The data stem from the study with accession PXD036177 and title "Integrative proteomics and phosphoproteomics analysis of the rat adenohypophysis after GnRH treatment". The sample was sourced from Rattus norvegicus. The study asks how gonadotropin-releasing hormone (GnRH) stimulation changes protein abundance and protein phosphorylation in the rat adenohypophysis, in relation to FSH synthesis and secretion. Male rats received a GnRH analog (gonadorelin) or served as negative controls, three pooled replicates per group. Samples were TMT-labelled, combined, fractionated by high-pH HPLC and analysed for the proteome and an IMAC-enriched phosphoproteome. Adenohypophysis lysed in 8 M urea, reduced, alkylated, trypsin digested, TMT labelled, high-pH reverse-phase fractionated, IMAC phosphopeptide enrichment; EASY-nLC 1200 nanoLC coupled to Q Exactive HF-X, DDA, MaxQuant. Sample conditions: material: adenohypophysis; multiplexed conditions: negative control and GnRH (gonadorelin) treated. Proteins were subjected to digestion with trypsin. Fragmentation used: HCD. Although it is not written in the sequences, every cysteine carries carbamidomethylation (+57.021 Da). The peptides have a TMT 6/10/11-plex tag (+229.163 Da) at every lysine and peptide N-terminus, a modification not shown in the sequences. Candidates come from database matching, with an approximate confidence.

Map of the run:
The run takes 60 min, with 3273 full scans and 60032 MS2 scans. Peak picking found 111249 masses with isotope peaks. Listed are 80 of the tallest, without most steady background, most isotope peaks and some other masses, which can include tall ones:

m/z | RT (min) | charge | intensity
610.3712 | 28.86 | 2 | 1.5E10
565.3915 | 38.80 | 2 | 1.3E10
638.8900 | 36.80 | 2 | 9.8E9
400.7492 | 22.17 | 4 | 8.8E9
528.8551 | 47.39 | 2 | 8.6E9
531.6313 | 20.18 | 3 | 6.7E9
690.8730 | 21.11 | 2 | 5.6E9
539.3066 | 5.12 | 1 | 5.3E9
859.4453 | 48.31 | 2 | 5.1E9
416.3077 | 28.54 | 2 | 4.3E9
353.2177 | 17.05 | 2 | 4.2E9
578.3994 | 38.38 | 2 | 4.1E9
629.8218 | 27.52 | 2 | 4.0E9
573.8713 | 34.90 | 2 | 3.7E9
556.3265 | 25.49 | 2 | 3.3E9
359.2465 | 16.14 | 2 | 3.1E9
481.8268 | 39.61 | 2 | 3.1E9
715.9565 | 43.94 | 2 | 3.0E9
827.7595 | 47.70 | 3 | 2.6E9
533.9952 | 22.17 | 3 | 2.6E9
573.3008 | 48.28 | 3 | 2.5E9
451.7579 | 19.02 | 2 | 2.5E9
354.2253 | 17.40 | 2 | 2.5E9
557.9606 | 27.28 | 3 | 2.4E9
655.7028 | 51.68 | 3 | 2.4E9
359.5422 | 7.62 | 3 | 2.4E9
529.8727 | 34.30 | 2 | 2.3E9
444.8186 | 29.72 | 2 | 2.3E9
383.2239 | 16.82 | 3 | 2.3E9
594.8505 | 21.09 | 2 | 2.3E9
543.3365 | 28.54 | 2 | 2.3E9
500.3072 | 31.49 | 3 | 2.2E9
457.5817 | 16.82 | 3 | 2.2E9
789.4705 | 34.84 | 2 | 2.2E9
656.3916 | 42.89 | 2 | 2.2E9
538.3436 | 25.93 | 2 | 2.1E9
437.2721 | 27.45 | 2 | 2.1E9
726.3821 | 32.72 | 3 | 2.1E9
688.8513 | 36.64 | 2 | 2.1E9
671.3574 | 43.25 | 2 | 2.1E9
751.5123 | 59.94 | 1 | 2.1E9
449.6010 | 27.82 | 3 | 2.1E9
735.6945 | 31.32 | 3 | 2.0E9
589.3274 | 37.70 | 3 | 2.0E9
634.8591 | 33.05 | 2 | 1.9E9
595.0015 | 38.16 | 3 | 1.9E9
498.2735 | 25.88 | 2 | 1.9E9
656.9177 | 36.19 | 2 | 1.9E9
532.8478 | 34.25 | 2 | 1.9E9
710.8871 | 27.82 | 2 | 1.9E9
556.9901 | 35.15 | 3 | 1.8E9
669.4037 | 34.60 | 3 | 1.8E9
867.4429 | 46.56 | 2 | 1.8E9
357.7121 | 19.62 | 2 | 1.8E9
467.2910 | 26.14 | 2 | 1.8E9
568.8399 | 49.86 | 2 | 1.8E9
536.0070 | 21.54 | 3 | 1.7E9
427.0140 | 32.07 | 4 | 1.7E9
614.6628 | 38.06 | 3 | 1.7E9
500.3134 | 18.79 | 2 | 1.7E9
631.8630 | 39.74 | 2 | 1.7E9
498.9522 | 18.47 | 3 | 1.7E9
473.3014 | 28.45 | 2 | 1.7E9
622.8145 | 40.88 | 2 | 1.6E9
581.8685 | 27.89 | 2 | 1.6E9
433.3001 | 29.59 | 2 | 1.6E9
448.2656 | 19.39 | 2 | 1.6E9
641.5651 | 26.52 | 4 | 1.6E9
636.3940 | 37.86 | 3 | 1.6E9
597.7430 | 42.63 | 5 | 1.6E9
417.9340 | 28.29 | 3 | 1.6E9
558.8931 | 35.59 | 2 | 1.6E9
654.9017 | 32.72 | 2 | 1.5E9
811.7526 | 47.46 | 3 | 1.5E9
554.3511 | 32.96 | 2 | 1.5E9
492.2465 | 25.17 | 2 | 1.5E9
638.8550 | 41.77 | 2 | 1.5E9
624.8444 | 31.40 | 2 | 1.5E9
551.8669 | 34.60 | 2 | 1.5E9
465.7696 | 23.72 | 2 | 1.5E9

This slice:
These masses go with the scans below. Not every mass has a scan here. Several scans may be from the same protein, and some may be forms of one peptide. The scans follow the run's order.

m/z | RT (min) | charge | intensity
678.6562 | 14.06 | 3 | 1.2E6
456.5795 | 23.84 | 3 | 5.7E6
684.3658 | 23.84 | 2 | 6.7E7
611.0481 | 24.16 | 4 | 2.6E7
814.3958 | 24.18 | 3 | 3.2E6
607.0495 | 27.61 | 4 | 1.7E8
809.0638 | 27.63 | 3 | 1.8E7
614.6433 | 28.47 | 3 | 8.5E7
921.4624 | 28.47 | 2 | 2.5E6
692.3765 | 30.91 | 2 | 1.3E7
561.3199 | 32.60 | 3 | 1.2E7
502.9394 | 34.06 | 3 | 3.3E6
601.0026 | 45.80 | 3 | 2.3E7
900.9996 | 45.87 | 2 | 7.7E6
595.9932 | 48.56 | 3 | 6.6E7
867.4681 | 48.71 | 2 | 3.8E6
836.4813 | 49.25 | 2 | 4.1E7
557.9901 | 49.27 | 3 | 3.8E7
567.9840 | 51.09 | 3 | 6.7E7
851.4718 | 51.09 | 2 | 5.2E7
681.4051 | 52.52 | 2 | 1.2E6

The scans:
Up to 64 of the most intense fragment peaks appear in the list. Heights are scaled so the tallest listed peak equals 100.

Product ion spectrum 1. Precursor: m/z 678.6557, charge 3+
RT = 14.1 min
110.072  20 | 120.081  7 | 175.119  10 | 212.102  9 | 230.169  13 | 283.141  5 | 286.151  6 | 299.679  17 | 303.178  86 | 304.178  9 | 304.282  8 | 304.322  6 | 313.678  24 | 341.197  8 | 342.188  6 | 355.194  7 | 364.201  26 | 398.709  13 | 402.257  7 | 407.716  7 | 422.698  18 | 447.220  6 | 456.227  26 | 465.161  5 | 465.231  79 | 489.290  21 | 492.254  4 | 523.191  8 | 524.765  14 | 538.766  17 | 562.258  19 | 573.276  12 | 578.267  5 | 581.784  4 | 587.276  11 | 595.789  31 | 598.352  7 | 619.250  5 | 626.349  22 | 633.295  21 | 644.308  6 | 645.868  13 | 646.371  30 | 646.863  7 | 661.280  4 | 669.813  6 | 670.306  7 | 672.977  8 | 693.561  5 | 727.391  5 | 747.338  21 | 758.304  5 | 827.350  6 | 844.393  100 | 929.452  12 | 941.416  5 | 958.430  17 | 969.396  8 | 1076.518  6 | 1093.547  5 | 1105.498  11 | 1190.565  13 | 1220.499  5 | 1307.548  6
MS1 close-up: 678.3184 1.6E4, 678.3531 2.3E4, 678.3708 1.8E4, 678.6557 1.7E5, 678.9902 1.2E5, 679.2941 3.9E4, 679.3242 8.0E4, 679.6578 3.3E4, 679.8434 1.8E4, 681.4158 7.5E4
What each peak is:
immonium H 110.072
immonium F 120.081
y1 175.119
internal NP 212.102
tag ion 230.169
internal PNA 283.141
y2-NH3 286.151
y2 303.178
b4^2+ 313.678
b5-H2O^2+ 355.194
b5^2+ 364.201
b6-H2O^2+ 398.709
b2 402.257
b6^2+ 407.716
y8^2+ 422.698
b7-H2O^2+ 456.227
b7^2+ 465.231
b3 489.290
b8^2+ 538.766
y5 562.258
b9-NH3^2+ 587.276
b9^2+ 595.789
a4 598.352
b4 626.349
y6 633.295
b10^2+ 644.308
precursor-NH3^3+ 672.977
b5 727.391
y7 747.338
y8-NH3 827.350
y8 844.393
b7 929.452
y9-NH3 941.416
y9 958.430
b8 1076.518
y10 1105.498
b9 1190.565
y12 1307.548
Ranked matches: {"ATSHTSDFNPNAGSDQR": 0.99}
Source protein: Ataxin 2 (Atxn2, A0A8I5ZRB2)

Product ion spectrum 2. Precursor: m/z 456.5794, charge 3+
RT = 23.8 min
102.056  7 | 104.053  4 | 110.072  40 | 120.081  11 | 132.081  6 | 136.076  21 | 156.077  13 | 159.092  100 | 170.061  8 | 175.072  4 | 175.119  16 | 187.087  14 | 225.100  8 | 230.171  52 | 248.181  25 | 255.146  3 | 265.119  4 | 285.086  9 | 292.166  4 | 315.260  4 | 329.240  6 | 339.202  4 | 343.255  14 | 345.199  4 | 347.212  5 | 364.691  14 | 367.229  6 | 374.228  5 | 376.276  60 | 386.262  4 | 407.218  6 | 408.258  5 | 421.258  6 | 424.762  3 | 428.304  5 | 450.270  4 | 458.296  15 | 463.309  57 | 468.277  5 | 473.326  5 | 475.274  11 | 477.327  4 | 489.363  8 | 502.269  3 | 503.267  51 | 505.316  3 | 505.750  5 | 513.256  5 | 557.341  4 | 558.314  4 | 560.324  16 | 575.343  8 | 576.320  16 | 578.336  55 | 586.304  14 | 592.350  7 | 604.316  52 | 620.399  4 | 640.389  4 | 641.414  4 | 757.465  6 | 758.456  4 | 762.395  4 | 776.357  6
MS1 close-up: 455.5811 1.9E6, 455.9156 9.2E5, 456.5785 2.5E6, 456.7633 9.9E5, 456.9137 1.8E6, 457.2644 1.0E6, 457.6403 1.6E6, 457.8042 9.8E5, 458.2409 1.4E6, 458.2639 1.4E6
What each peak is:
immonium E 102.056
immonium W 159.092
tag ion 230.171
b2 374.228
y1 376.276
y2 463.309
a3 475.274
b3 503.267
y3-H2O 560.324
a4 576.320
y3 578.336
b4-H2O 586.304
b4 604.316
Ranked matches: {"SGETWDSK": 0.99}
Source protein: Dipeptidyl peptidase 3 (Dpp3, O55096)

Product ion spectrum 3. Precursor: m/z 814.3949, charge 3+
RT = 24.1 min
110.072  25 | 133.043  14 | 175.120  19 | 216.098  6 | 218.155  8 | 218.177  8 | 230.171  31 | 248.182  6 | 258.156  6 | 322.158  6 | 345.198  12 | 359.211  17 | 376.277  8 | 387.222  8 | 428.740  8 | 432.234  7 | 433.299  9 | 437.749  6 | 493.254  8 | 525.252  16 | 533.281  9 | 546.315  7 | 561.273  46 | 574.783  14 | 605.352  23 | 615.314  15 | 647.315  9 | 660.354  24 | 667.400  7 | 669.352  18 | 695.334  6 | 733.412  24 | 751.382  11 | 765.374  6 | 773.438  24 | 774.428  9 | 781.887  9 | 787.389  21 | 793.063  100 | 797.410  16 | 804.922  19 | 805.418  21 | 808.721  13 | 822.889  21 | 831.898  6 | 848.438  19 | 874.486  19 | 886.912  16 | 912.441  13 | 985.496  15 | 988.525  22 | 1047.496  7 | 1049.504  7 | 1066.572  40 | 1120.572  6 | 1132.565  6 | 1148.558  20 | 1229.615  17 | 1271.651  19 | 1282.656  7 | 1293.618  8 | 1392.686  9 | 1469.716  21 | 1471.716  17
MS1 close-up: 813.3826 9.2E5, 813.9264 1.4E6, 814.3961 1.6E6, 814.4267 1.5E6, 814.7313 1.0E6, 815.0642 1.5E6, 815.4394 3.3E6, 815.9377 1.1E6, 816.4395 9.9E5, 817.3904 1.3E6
What each peak is:
immonium H 110.072
immonium C(cam) 133.043
y1 175.120
tag ion 230.171
y2-CH4SO 258.156
y2 322.158
y8-CH4SO^2+ 493.254
y8^2+ 525.252
b3 546.315
y5-CH4SO 605.352
y10-CH4SO^2+ 615.314
y10^2+ 647.315
b4 660.354
y5 669.352
y6-CH4SO 733.412
b11^2+ 765.374
b5 773.438
precursor-CH4SO^3+ 793.063
y6 797.410
precursor-NH3^3+ 808.721
b12^2+ 822.889
y7-CH4SO 848.438
b6 874.486
b13^2+ 886.912
y7 912.441
y8-CH4SO 985.496
b7 988.525
y8 1049.504
a8 1120.572
y9-CH4SO 1132.565
b8 1148.558
y10-CH4SO 1229.615
y10 1293.618
b10 1392.686
Ranked matches: {"SQTNLTNCPFHDQPHLM[Oxidation]R": 0.99}
Source protein: Cystatin-C (Cst3, P14841)
Looks chimeric with: DSEPGSSASFGK, 2+, precursor 813.92. Ions: y1 376.277, b2 432.234, y2 433.299, b3 561.273, y4 667.400, y9 1066.572, y11 1282.656

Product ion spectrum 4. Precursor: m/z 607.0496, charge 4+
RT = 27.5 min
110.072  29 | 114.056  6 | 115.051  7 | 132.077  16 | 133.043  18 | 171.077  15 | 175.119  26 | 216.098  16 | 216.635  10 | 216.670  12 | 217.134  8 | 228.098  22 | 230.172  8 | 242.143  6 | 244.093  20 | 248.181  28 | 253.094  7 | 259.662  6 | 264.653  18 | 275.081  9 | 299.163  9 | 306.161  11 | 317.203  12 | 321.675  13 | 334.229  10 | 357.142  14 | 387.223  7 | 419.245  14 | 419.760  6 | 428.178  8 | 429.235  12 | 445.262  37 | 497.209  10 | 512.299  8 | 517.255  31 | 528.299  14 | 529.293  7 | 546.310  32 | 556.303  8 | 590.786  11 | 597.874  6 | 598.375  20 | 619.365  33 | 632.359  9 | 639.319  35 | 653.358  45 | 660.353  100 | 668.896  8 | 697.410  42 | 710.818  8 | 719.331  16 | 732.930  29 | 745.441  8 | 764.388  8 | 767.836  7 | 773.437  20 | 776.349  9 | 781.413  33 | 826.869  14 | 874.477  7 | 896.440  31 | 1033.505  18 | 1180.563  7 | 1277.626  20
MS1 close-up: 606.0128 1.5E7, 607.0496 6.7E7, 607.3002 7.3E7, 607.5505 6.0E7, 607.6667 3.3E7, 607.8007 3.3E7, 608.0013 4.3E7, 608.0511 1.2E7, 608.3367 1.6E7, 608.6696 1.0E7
Compared with scan 3, this peptide measures about 15.99 Da lighter. Shared peaks include that scan's b3, b4, b5, b6 and y1. Moved by the same mass: that scan's y2 to 306.161, y5 to 653.358, y6 to 781.413, y7 to 896.440, y8 to 1033.505.
What each peak is:
immonium H 110.072
immonium C(cam) 133.043
y1 175.119
internal TN 216.098
tag ion 230.172
internal DQ 244.093
internal HD 253.094
internal NC 275.081
y2 306.161
b1 317.203
y3 419.245
b2 445.262
y8^2+ 517.255
b3-H2O 528.299
b3 546.310
y4 556.303
y9^2+ 590.786
a4 632.359
y10^2+ 639.319
y5 653.358
b4 660.353
y11-NH3^2+ 710.818
y11^2+ 719.331
a5 745.441
y6-NH3 764.388
y12-NH3^2+ 767.836
b5 773.437
y12^2+ 776.349
y6 781.413
y13^2+ 826.869
b6 874.477
y7 896.440
y8 1033.505
y9 1180.563
y10 1277.626
Ranked matches: {"SQTNLTNCPFHDQPHLMR": 0.99}
Source protein: Cystatin-C (Cst3, P14841)

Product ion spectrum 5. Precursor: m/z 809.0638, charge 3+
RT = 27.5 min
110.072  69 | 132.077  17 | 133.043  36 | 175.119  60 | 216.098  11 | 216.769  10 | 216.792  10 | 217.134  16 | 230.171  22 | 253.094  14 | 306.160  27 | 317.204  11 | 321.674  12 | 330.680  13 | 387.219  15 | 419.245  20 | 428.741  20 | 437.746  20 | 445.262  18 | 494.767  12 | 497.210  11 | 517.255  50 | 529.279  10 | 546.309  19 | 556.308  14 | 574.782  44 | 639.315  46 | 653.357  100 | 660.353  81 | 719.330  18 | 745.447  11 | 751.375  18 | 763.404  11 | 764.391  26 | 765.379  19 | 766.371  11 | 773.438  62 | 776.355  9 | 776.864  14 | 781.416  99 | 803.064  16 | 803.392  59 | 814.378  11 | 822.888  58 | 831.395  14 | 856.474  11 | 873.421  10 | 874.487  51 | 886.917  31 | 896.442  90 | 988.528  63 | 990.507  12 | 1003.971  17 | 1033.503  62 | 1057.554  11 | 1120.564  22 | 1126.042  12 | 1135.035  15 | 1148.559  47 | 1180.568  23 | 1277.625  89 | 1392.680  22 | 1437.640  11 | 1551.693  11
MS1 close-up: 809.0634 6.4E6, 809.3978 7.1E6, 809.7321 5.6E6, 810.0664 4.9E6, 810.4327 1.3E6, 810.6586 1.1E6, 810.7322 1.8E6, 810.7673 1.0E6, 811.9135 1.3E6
Same neutral mass as scan 4, at another charge and at about the same time. Recurring here: that scan's y7, y8, y8^2+, y9, y10, y10^2+, y11^2+ and y12^2+.
What each peak is:
immonium H 110.072
immonium C(cam) 133.043
y1 175.119
internal TN 216.098
tag ion 230.171
internal HD 253.094
y2 306.160
b1 317.204
y3 419.245
b2 445.262
y8^2+ 517.255
b3-NH3 529.279
b3 546.309
y4 556.308
y10^2+ 639.315
y5 653.357
b4 660.353
y11^2+ 719.330
a5 745.447
y6-NH3 764.391
b11^2+ 765.379
b5 773.438
y12^2+ 776.355
y6 781.416
precursor-H2O^3+ 803.064
precursor-NH3^3+ 803.392
b12-NH3^2+ 814.378
b12^2+ 822.888
b6-H2O 856.474
b6 874.487
b13^2+ 886.917
y7 896.442
b7 988.528
b15^2+ 1003.971
y8 1033.503
a8 1120.564
b17^2+ 1126.042
b8 1148.559
y9 1180.568
y10 1277.625
b10 1392.680
y12 1551.693
Ranked matches: {"SQTNLTNCPFHDQPHLMR": 0.99}
Source protein: Cystatin-C (Cst3, P14841)

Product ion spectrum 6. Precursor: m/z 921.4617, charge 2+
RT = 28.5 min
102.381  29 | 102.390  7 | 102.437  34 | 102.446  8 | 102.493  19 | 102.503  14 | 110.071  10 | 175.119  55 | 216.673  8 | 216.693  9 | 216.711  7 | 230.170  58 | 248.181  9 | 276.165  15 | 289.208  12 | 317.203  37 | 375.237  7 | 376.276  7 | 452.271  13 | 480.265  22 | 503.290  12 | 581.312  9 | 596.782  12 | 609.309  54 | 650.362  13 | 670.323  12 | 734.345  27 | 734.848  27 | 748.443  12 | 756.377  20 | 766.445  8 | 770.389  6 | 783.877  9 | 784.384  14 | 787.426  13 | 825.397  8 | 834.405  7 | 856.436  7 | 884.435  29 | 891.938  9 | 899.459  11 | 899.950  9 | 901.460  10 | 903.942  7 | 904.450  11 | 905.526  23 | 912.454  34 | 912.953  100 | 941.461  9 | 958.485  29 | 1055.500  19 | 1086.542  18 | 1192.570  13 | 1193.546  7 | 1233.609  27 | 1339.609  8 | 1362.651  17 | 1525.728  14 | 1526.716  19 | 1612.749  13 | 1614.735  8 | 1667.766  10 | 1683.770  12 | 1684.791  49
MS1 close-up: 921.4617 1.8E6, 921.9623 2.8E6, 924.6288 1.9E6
What each peak is:
immonium H 110.071
y1 175.119
tag ion 230.170
y2 276.165
a1 289.208
b1 317.203
y3 375.237
a2 452.271
b2 480.265
y4 503.290
a3 581.312
b8^2+ 596.782
b3 609.309
y5 650.362
b9^2+ 670.323
b10^2+ 734.345
b10^2+ M+1 734.848
b4 756.377
y6-NH3 770.389
b11^2+ 783.877
b11^2+ M+1 784.384
y6 787.426
b12-H2O^2+ 825.397
b12^2+ 834.405
a5 856.436
b5 884.435
y7 901.460
precursor-H2O^2+ 912.454
precursor-NH3^2+ 912.953
b6 941.461
y8 958.485
b7 1055.500
y9 1086.542
b8 1192.570
y10 1233.609
b9 1339.609
y11 1362.651
y12 1525.728
Ranked matches: {"SYEFQGNHFQVTR": 0.99}
Source protein: Dipeptidyl peptidase 3 (Dpp3, O55096)

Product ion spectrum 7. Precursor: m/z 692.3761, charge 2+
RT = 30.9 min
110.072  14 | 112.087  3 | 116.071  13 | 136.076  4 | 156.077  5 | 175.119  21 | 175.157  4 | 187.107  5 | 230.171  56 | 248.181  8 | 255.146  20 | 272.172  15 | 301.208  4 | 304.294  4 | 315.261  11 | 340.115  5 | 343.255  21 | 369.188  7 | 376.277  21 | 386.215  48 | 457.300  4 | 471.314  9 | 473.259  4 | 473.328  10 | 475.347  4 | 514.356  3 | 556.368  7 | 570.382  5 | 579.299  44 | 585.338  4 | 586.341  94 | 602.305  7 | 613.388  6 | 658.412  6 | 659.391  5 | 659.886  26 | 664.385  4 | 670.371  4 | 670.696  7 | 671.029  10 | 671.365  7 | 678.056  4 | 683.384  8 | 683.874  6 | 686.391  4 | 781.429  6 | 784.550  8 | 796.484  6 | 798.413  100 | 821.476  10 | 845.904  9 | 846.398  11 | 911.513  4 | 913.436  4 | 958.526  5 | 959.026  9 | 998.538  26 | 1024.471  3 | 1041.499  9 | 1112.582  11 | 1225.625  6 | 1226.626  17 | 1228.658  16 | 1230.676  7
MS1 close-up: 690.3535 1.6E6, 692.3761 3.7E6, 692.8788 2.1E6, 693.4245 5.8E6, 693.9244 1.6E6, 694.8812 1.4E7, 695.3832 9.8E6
What each peak is:
immonium R-NH3 112.087
y1 175.119
tag ion 230.171
y2-NH3 255.146
y2 272.172
a1 315.261
b1 343.255
y3-NH3 369.188
y3 386.215
b2 471.314
b3 586.341
b5 796.484
y7 798.413
y8 913.436
b7 998.538
y9-NH3 1024.471
y9 1041.499
b8 1112.582
Ranked matches: {"IQDPLSDNPR": 0.99}
Source protein: Serum paraoxonase/lactonase 3 (Pon3, Q68FP2)

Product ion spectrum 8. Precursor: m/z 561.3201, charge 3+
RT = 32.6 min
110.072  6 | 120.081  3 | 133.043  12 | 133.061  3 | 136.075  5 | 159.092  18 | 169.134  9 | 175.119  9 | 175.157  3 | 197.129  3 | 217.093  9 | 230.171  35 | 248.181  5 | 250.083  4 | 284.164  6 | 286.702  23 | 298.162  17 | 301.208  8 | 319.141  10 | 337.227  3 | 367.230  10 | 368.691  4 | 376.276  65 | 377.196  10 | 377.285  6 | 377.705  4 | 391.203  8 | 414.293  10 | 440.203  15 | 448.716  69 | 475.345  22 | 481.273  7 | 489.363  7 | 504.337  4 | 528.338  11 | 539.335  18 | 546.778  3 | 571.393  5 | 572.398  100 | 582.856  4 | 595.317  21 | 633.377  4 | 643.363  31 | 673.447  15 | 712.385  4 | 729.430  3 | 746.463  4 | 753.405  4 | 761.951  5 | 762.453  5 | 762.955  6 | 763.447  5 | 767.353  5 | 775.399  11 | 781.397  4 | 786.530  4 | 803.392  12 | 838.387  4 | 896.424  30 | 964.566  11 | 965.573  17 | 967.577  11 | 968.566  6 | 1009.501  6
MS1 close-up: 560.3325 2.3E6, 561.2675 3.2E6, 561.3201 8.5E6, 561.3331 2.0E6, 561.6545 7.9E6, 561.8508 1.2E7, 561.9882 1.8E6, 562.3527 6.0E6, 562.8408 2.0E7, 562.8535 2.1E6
What each peak is:
immonium H 110.072
immonium W 159.092
internal PV-CO 169.134
internal PV 197.129
tag ion 230.171
y3^2+ 286.702
b3^2+ 298.162
y4^2+ 337.227
b1 367.230
y1 376.276
b4^2+ 391.203
b5-NH3^2+ 440.203
b5^2+ 448.716
y2 475.345
b2 481.273
b7-H2O^2+ 546.778
y3 572.398
b3 595.317
y4 673.447
a4 753.405
b4 781.397
y5 786.530
b5 896.424
b6 1009.501
Ranked matches: {"HNNWDLTPVK": 0.99}
Source protein: Serum paraoxonase/lactonase 3 (Pon3, Q68FP2)

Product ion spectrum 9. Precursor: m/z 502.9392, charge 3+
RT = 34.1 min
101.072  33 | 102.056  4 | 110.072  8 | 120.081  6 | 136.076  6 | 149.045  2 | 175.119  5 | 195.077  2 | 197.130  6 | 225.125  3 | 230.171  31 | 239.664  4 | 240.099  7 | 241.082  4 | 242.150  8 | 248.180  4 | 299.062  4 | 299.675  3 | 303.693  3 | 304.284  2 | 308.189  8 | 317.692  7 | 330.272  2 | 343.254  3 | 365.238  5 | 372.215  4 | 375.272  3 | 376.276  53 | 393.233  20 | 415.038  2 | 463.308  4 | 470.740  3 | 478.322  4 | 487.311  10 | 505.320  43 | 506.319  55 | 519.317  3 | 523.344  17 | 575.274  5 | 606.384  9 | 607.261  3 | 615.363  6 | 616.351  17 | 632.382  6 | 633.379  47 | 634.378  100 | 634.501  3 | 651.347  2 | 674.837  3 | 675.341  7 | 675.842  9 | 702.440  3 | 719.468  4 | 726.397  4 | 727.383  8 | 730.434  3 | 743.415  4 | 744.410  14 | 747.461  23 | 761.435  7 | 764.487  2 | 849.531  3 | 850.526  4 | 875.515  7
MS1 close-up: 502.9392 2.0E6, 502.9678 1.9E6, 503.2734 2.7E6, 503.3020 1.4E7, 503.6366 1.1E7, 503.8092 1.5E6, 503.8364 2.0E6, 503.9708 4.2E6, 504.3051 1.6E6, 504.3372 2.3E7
What each peak is: no assignments
Ranked matches: no peptide assigned

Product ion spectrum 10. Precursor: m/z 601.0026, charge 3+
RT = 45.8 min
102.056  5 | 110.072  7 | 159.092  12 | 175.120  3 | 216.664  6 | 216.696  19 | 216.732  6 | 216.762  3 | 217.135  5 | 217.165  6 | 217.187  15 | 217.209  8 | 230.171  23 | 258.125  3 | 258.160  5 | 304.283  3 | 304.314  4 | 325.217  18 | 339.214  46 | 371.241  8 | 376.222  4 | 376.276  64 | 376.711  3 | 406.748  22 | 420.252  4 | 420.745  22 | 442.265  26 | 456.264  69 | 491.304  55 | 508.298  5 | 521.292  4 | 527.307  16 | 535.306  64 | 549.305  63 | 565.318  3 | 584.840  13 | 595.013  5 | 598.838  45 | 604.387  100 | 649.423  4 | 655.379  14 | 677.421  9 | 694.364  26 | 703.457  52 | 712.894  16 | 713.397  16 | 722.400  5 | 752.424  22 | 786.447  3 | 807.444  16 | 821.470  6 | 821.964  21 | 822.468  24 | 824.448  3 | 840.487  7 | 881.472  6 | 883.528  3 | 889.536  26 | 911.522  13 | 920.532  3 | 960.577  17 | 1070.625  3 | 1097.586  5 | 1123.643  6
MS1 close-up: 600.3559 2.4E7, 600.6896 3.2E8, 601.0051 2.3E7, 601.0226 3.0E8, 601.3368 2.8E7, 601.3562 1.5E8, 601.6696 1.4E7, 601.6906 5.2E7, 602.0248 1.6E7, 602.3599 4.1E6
What each peak is:
immonium E 102.056
immonium H 110.072
y1 175.120
tag ion 230.171
y3 371.241
y6^2+ 376.711
y4 508.298
b3 565.318
y5 655.379
b4 694.364
y6 752.424
b5 807.444
y7 881.472
b6 920.532
Ranked matches: {"TYAEILEPFHPVR": 0.90}
Source protein: NADH dehydrogenase [ubiquinone] 1 subunit C2 (Ndufc2, A6I691)

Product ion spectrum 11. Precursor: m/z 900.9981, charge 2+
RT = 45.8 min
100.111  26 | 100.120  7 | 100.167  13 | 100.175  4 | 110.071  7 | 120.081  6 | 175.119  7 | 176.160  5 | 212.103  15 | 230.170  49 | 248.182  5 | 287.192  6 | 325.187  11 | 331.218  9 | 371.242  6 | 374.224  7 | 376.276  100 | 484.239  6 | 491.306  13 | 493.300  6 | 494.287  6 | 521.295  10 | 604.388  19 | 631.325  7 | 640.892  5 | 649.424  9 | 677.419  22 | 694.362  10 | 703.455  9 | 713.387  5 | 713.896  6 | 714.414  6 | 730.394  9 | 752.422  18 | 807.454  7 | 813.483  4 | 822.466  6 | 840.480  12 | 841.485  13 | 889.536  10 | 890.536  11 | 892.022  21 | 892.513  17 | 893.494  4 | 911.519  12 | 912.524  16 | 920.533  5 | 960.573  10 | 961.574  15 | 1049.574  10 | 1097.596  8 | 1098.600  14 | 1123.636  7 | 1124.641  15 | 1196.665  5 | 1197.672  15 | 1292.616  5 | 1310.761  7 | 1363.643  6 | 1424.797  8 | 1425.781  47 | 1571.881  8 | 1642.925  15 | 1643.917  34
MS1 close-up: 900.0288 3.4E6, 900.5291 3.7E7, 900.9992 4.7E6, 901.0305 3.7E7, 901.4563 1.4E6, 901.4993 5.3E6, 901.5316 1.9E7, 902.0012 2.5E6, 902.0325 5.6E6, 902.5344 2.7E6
The same neutral mass as scan 10, in a different charge state and at about the same time. Recurring here: scan 10's b4, b5, b6, y1, y3 and y6.
What each peak is:
immonium H 110.071
immonium F 120.081
y1 175.119
tag ion 230.170
b1 331.218
y3 371.242
b2 494.287
b4 694.362
y6 752.422
b5 807.454
b6 920.533
b7 1049.574
Ranked matches: {"TYAEILEPFHPVR": 0.90}
Source protein: NADH dehydrogenase [ubiquinone] 1 subunit C2 (Ndufc2, A6I691)

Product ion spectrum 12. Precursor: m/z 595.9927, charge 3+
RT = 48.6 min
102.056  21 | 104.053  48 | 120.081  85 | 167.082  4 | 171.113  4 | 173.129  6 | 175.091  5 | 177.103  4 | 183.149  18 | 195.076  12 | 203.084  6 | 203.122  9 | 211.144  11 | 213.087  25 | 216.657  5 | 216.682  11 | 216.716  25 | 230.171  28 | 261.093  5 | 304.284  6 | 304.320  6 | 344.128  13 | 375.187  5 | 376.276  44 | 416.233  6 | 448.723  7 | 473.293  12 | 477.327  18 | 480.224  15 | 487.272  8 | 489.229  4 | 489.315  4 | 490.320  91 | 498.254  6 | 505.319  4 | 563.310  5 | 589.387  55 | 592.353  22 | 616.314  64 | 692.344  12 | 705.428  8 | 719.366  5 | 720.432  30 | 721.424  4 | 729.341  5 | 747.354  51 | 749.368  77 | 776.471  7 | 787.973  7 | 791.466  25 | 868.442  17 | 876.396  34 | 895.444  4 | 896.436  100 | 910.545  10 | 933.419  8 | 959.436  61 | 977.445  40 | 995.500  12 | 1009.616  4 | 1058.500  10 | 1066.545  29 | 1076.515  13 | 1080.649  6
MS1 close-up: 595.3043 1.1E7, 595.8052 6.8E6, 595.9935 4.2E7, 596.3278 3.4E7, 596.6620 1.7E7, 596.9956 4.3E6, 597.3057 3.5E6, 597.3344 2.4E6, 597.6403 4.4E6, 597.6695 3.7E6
What each peak is:
immonium E 102.056
immonium M 104.053
immonium F 120.081
internal VA 171.113
internal AM-CO 175.091
internal AM 203.084
tag ion 230.171
y1 376.276
b2 416.233
y2-NH3 473.293
y2 490.320
b3 563.310
y3 589.387
b4 692.344
y4 720.432
b5 749.368
y5 791.466
a6 868.442
b6 896.436
b7 995.500
b8 1066.545
Ranked matches: {"GEFEGFVAMVNK": 0.99}
Source protein: Dipeptidyl peptidase 3 (Dpp3, O55096)

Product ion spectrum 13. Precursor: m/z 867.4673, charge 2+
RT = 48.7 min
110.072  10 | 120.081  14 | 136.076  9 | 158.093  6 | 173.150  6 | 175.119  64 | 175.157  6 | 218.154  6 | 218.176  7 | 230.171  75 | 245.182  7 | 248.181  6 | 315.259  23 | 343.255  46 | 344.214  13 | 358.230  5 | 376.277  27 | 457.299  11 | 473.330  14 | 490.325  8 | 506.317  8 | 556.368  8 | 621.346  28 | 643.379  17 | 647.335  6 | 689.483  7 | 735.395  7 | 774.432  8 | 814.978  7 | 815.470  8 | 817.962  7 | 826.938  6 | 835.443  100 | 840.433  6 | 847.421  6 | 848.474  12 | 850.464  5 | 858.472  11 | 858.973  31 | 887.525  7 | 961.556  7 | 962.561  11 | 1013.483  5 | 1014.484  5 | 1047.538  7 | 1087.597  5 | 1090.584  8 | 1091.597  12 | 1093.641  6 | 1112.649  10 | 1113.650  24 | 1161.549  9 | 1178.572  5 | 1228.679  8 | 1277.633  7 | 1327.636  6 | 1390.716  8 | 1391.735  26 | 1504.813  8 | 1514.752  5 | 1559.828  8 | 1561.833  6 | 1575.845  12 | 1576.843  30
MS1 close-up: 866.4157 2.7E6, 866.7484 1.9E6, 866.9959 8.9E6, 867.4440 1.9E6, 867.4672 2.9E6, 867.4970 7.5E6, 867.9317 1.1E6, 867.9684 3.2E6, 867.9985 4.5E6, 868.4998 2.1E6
What each peak is:
y1-NH3 158.093
y1 175.119
tag ion 230.171
b1 344.214
b2 457.299
b3 556.368
y5 647.335
b4 774.432
y7 847.421
precursor-H2O^2+ 858.472
b5 887.525
b7 1087.597
y9-NH3 1161.549
y9 1178.572
y10 1277.633
y11 1390.716
b11 1559.828
Ranked matches: {"NIVW[Dioxidation]IAECIAQR": 0.90}
Source protein: ATPase H+ transporting V0 subunit D1 (Atp6v0d1, F7FFW7)

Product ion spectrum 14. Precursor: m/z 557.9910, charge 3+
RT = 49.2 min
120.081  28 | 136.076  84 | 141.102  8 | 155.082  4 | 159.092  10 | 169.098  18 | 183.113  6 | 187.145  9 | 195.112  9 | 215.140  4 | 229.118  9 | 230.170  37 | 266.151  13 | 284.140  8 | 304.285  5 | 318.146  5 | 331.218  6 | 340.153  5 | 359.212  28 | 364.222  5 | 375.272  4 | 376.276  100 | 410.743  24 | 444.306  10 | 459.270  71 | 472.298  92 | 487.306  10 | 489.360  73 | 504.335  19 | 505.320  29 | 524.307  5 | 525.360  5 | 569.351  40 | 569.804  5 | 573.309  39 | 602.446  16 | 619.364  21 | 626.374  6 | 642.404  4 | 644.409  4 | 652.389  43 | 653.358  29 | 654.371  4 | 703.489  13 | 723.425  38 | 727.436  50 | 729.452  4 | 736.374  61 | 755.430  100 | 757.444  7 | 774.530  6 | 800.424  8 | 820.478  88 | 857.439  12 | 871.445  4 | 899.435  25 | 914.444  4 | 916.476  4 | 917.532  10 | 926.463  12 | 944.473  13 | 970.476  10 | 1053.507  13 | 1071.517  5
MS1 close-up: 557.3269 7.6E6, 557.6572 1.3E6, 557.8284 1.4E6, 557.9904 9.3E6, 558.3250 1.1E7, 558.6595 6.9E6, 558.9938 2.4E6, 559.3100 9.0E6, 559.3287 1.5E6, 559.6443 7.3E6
What each peak is:
immonium F 120.081
internal PA-CO 141.102
immonium W 159.092
internal PA 169.098
internal PP 195.112
tag ion 230.170
internal PPA 266.151
internal PW 284.140
a1 331.218
b1 359.212
y1 376.276
y5^2+ 410.743
a2 444.306
y6^2+ 459.270
b2 472.298
y2-H2O 487.306
y2 505.320
b3 569.351
y3 652.389
y4 723.425
a4 727.436
b4 755.430
y5 820.478
y6 917.532
Ranked matches: {"ELPWPPAFEK": 0.99}
Source protein: Dipeptidyl peptidase 3 (Dpp3, O55096)

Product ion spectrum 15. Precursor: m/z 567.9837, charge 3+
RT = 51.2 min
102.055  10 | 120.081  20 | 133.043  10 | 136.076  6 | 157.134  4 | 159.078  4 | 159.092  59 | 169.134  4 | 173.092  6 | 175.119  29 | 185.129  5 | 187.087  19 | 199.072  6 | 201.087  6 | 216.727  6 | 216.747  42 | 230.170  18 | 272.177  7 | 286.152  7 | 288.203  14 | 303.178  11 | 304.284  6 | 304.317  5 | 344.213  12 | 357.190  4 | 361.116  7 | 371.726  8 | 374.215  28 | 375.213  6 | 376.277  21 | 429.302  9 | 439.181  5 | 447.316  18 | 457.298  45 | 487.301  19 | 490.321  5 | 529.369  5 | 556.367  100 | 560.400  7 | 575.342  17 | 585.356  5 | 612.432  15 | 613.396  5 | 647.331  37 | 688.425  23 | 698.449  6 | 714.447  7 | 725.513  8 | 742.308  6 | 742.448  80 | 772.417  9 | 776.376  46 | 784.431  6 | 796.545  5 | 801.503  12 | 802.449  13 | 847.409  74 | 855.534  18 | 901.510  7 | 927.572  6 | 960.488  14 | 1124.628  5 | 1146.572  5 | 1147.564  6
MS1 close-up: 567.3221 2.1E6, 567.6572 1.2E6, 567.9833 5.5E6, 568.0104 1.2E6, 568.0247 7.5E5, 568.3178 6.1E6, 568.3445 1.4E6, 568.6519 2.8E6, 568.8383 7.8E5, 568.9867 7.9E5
Compared with scan 13, this peptide measures about 31.99 Da lighter. The peaks in common include scan 13's b1, b2, b3, y1, y5 and y7. Moved by the same mass: that scan's b4 to 742.448, b5 to 855.534, y9 to 1146.572.
What each peak is:
immonium E 102.055
immonium C(cam) 133.043
internal IA-CO 157.134
immonium W 159.092
internal AE-CO 173.092
y1 175.119
internal IA 185.129
internal AE 201.087
tag ion 230.170
y2-NH3 286.152
y2 303.178
b1 344.213
y3-NH3 357.190
internal AEC 361.116
y3 374.215
a2 429.302
b2 457.298
y4 487.301
b3 556.367
y5 647.331
a4 714.447
b4 742.448
y6 776.376
y7 847.409
b5 855.534
y8 960.488
y9 1146.572
Ranked matches: {"NIVWIAECIAQR": 0.99}
Source protein: ATPase H+ transporting V0 subunit D1 (Atp6v0d1, F7FFW7)

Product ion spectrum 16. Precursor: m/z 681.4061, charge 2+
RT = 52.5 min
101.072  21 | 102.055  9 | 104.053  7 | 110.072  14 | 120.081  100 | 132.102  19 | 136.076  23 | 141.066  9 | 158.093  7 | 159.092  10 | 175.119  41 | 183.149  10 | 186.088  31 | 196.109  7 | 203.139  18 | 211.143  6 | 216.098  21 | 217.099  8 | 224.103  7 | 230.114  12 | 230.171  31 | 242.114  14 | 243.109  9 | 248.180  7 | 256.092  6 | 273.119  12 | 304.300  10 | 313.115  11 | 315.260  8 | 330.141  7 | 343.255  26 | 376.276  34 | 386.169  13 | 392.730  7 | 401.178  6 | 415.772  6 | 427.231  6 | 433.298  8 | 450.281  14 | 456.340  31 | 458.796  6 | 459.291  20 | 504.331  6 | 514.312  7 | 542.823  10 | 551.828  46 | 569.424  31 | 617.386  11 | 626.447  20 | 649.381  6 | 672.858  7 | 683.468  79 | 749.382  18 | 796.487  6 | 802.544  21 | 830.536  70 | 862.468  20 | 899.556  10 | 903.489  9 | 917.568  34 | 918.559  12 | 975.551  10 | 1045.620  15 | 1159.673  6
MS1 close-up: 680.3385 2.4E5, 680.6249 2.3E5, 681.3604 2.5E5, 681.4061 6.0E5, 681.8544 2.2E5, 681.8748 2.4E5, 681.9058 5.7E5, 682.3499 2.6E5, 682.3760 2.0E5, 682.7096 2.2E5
What each peak is:
immonium Q 101.072
immonium F 120.081
y1 132.102
internal QG-CO 158.093
internal QG 186.088
y2 203.139
internal SQ 216.098
tag ion 230.171
internal QGG 243.109
internal SQG 273.119
a1 315.260
internal SQGG 330.141
b1 343.255
b2 456.340
b3 569.424
b4 626.447
b5 683.468
a6 802.544
b6 830.536
b7-H2O 899.556
b7 917.568
b8 1045.620
b10 1159.673
Ranked matches: {"IILGGFSQGGAL": 0.99}
Source protein: Acyl-protein thioesterase 1 (Lypla1, P70470)

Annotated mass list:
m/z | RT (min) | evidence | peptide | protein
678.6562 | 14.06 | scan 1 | ATSHTSDFNPNAGSDQR | Atxn2
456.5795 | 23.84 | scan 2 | SGETWDSK | Dpp3
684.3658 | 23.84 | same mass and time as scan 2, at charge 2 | SGETWDSK | Dpp3
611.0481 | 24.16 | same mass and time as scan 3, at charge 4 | SQTNLTNCPFHDQPHLM[Oxidation]R | Cst3
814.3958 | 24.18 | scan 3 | SQTNLTNCPFHDQPHLM[Oxidation]R | Cst3
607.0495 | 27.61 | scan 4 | SQTNLTNCPFHDQPHLMR | Cst3
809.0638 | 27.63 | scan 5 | SQTNLTNCPFHDQPHLMR | Cst3
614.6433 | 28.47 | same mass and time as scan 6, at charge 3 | SYEFQGNHFQVTR | Dpp3
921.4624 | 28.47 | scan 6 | SYEFQGNHFQVTR | Dpp3
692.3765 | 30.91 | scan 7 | IQDPLSDNPR | Pon3
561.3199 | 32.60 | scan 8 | HNNWDLTPVK | Pon3
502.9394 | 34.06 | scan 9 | unknown | -
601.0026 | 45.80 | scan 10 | TYAEILEPFHPVR | Ndufc2
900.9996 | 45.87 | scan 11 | TYAEILEPFHPVR | Ndufc2
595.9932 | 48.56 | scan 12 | GEFEGFVAMVNK | Dpp3
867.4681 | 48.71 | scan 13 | NIVW[Dioxidation]IAECIAQR | Atp6v0d1
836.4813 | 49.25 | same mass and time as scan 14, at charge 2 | ELPWPPAFEK | Dpp3
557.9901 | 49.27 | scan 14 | ELPWPPAFEK | Dpp3
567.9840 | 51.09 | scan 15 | NIVWIAECIAQR | Atp6v0d1
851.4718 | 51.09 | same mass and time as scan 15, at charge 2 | NIVWIAECIAQR | Atp6v0d1
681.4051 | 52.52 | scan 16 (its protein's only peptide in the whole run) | IILGGFSQGGAL | Lypla1 (rests on one peptide)

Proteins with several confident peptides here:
- Scans 2, 6, 12 and 14: 4 peptides of Dipeptidyl peptidase 3 (Dpp3, O55096). These scans cover residues 236-248, 326-337, 356-365 and 491-498 of its 738 residues.
- Scans 7 and 8: 2 peptides of Serum paraoxonase/lactonase 3 (Pon3, Q68FP2). These scans cover residues 250-259 and 306-315 of its 354 residues.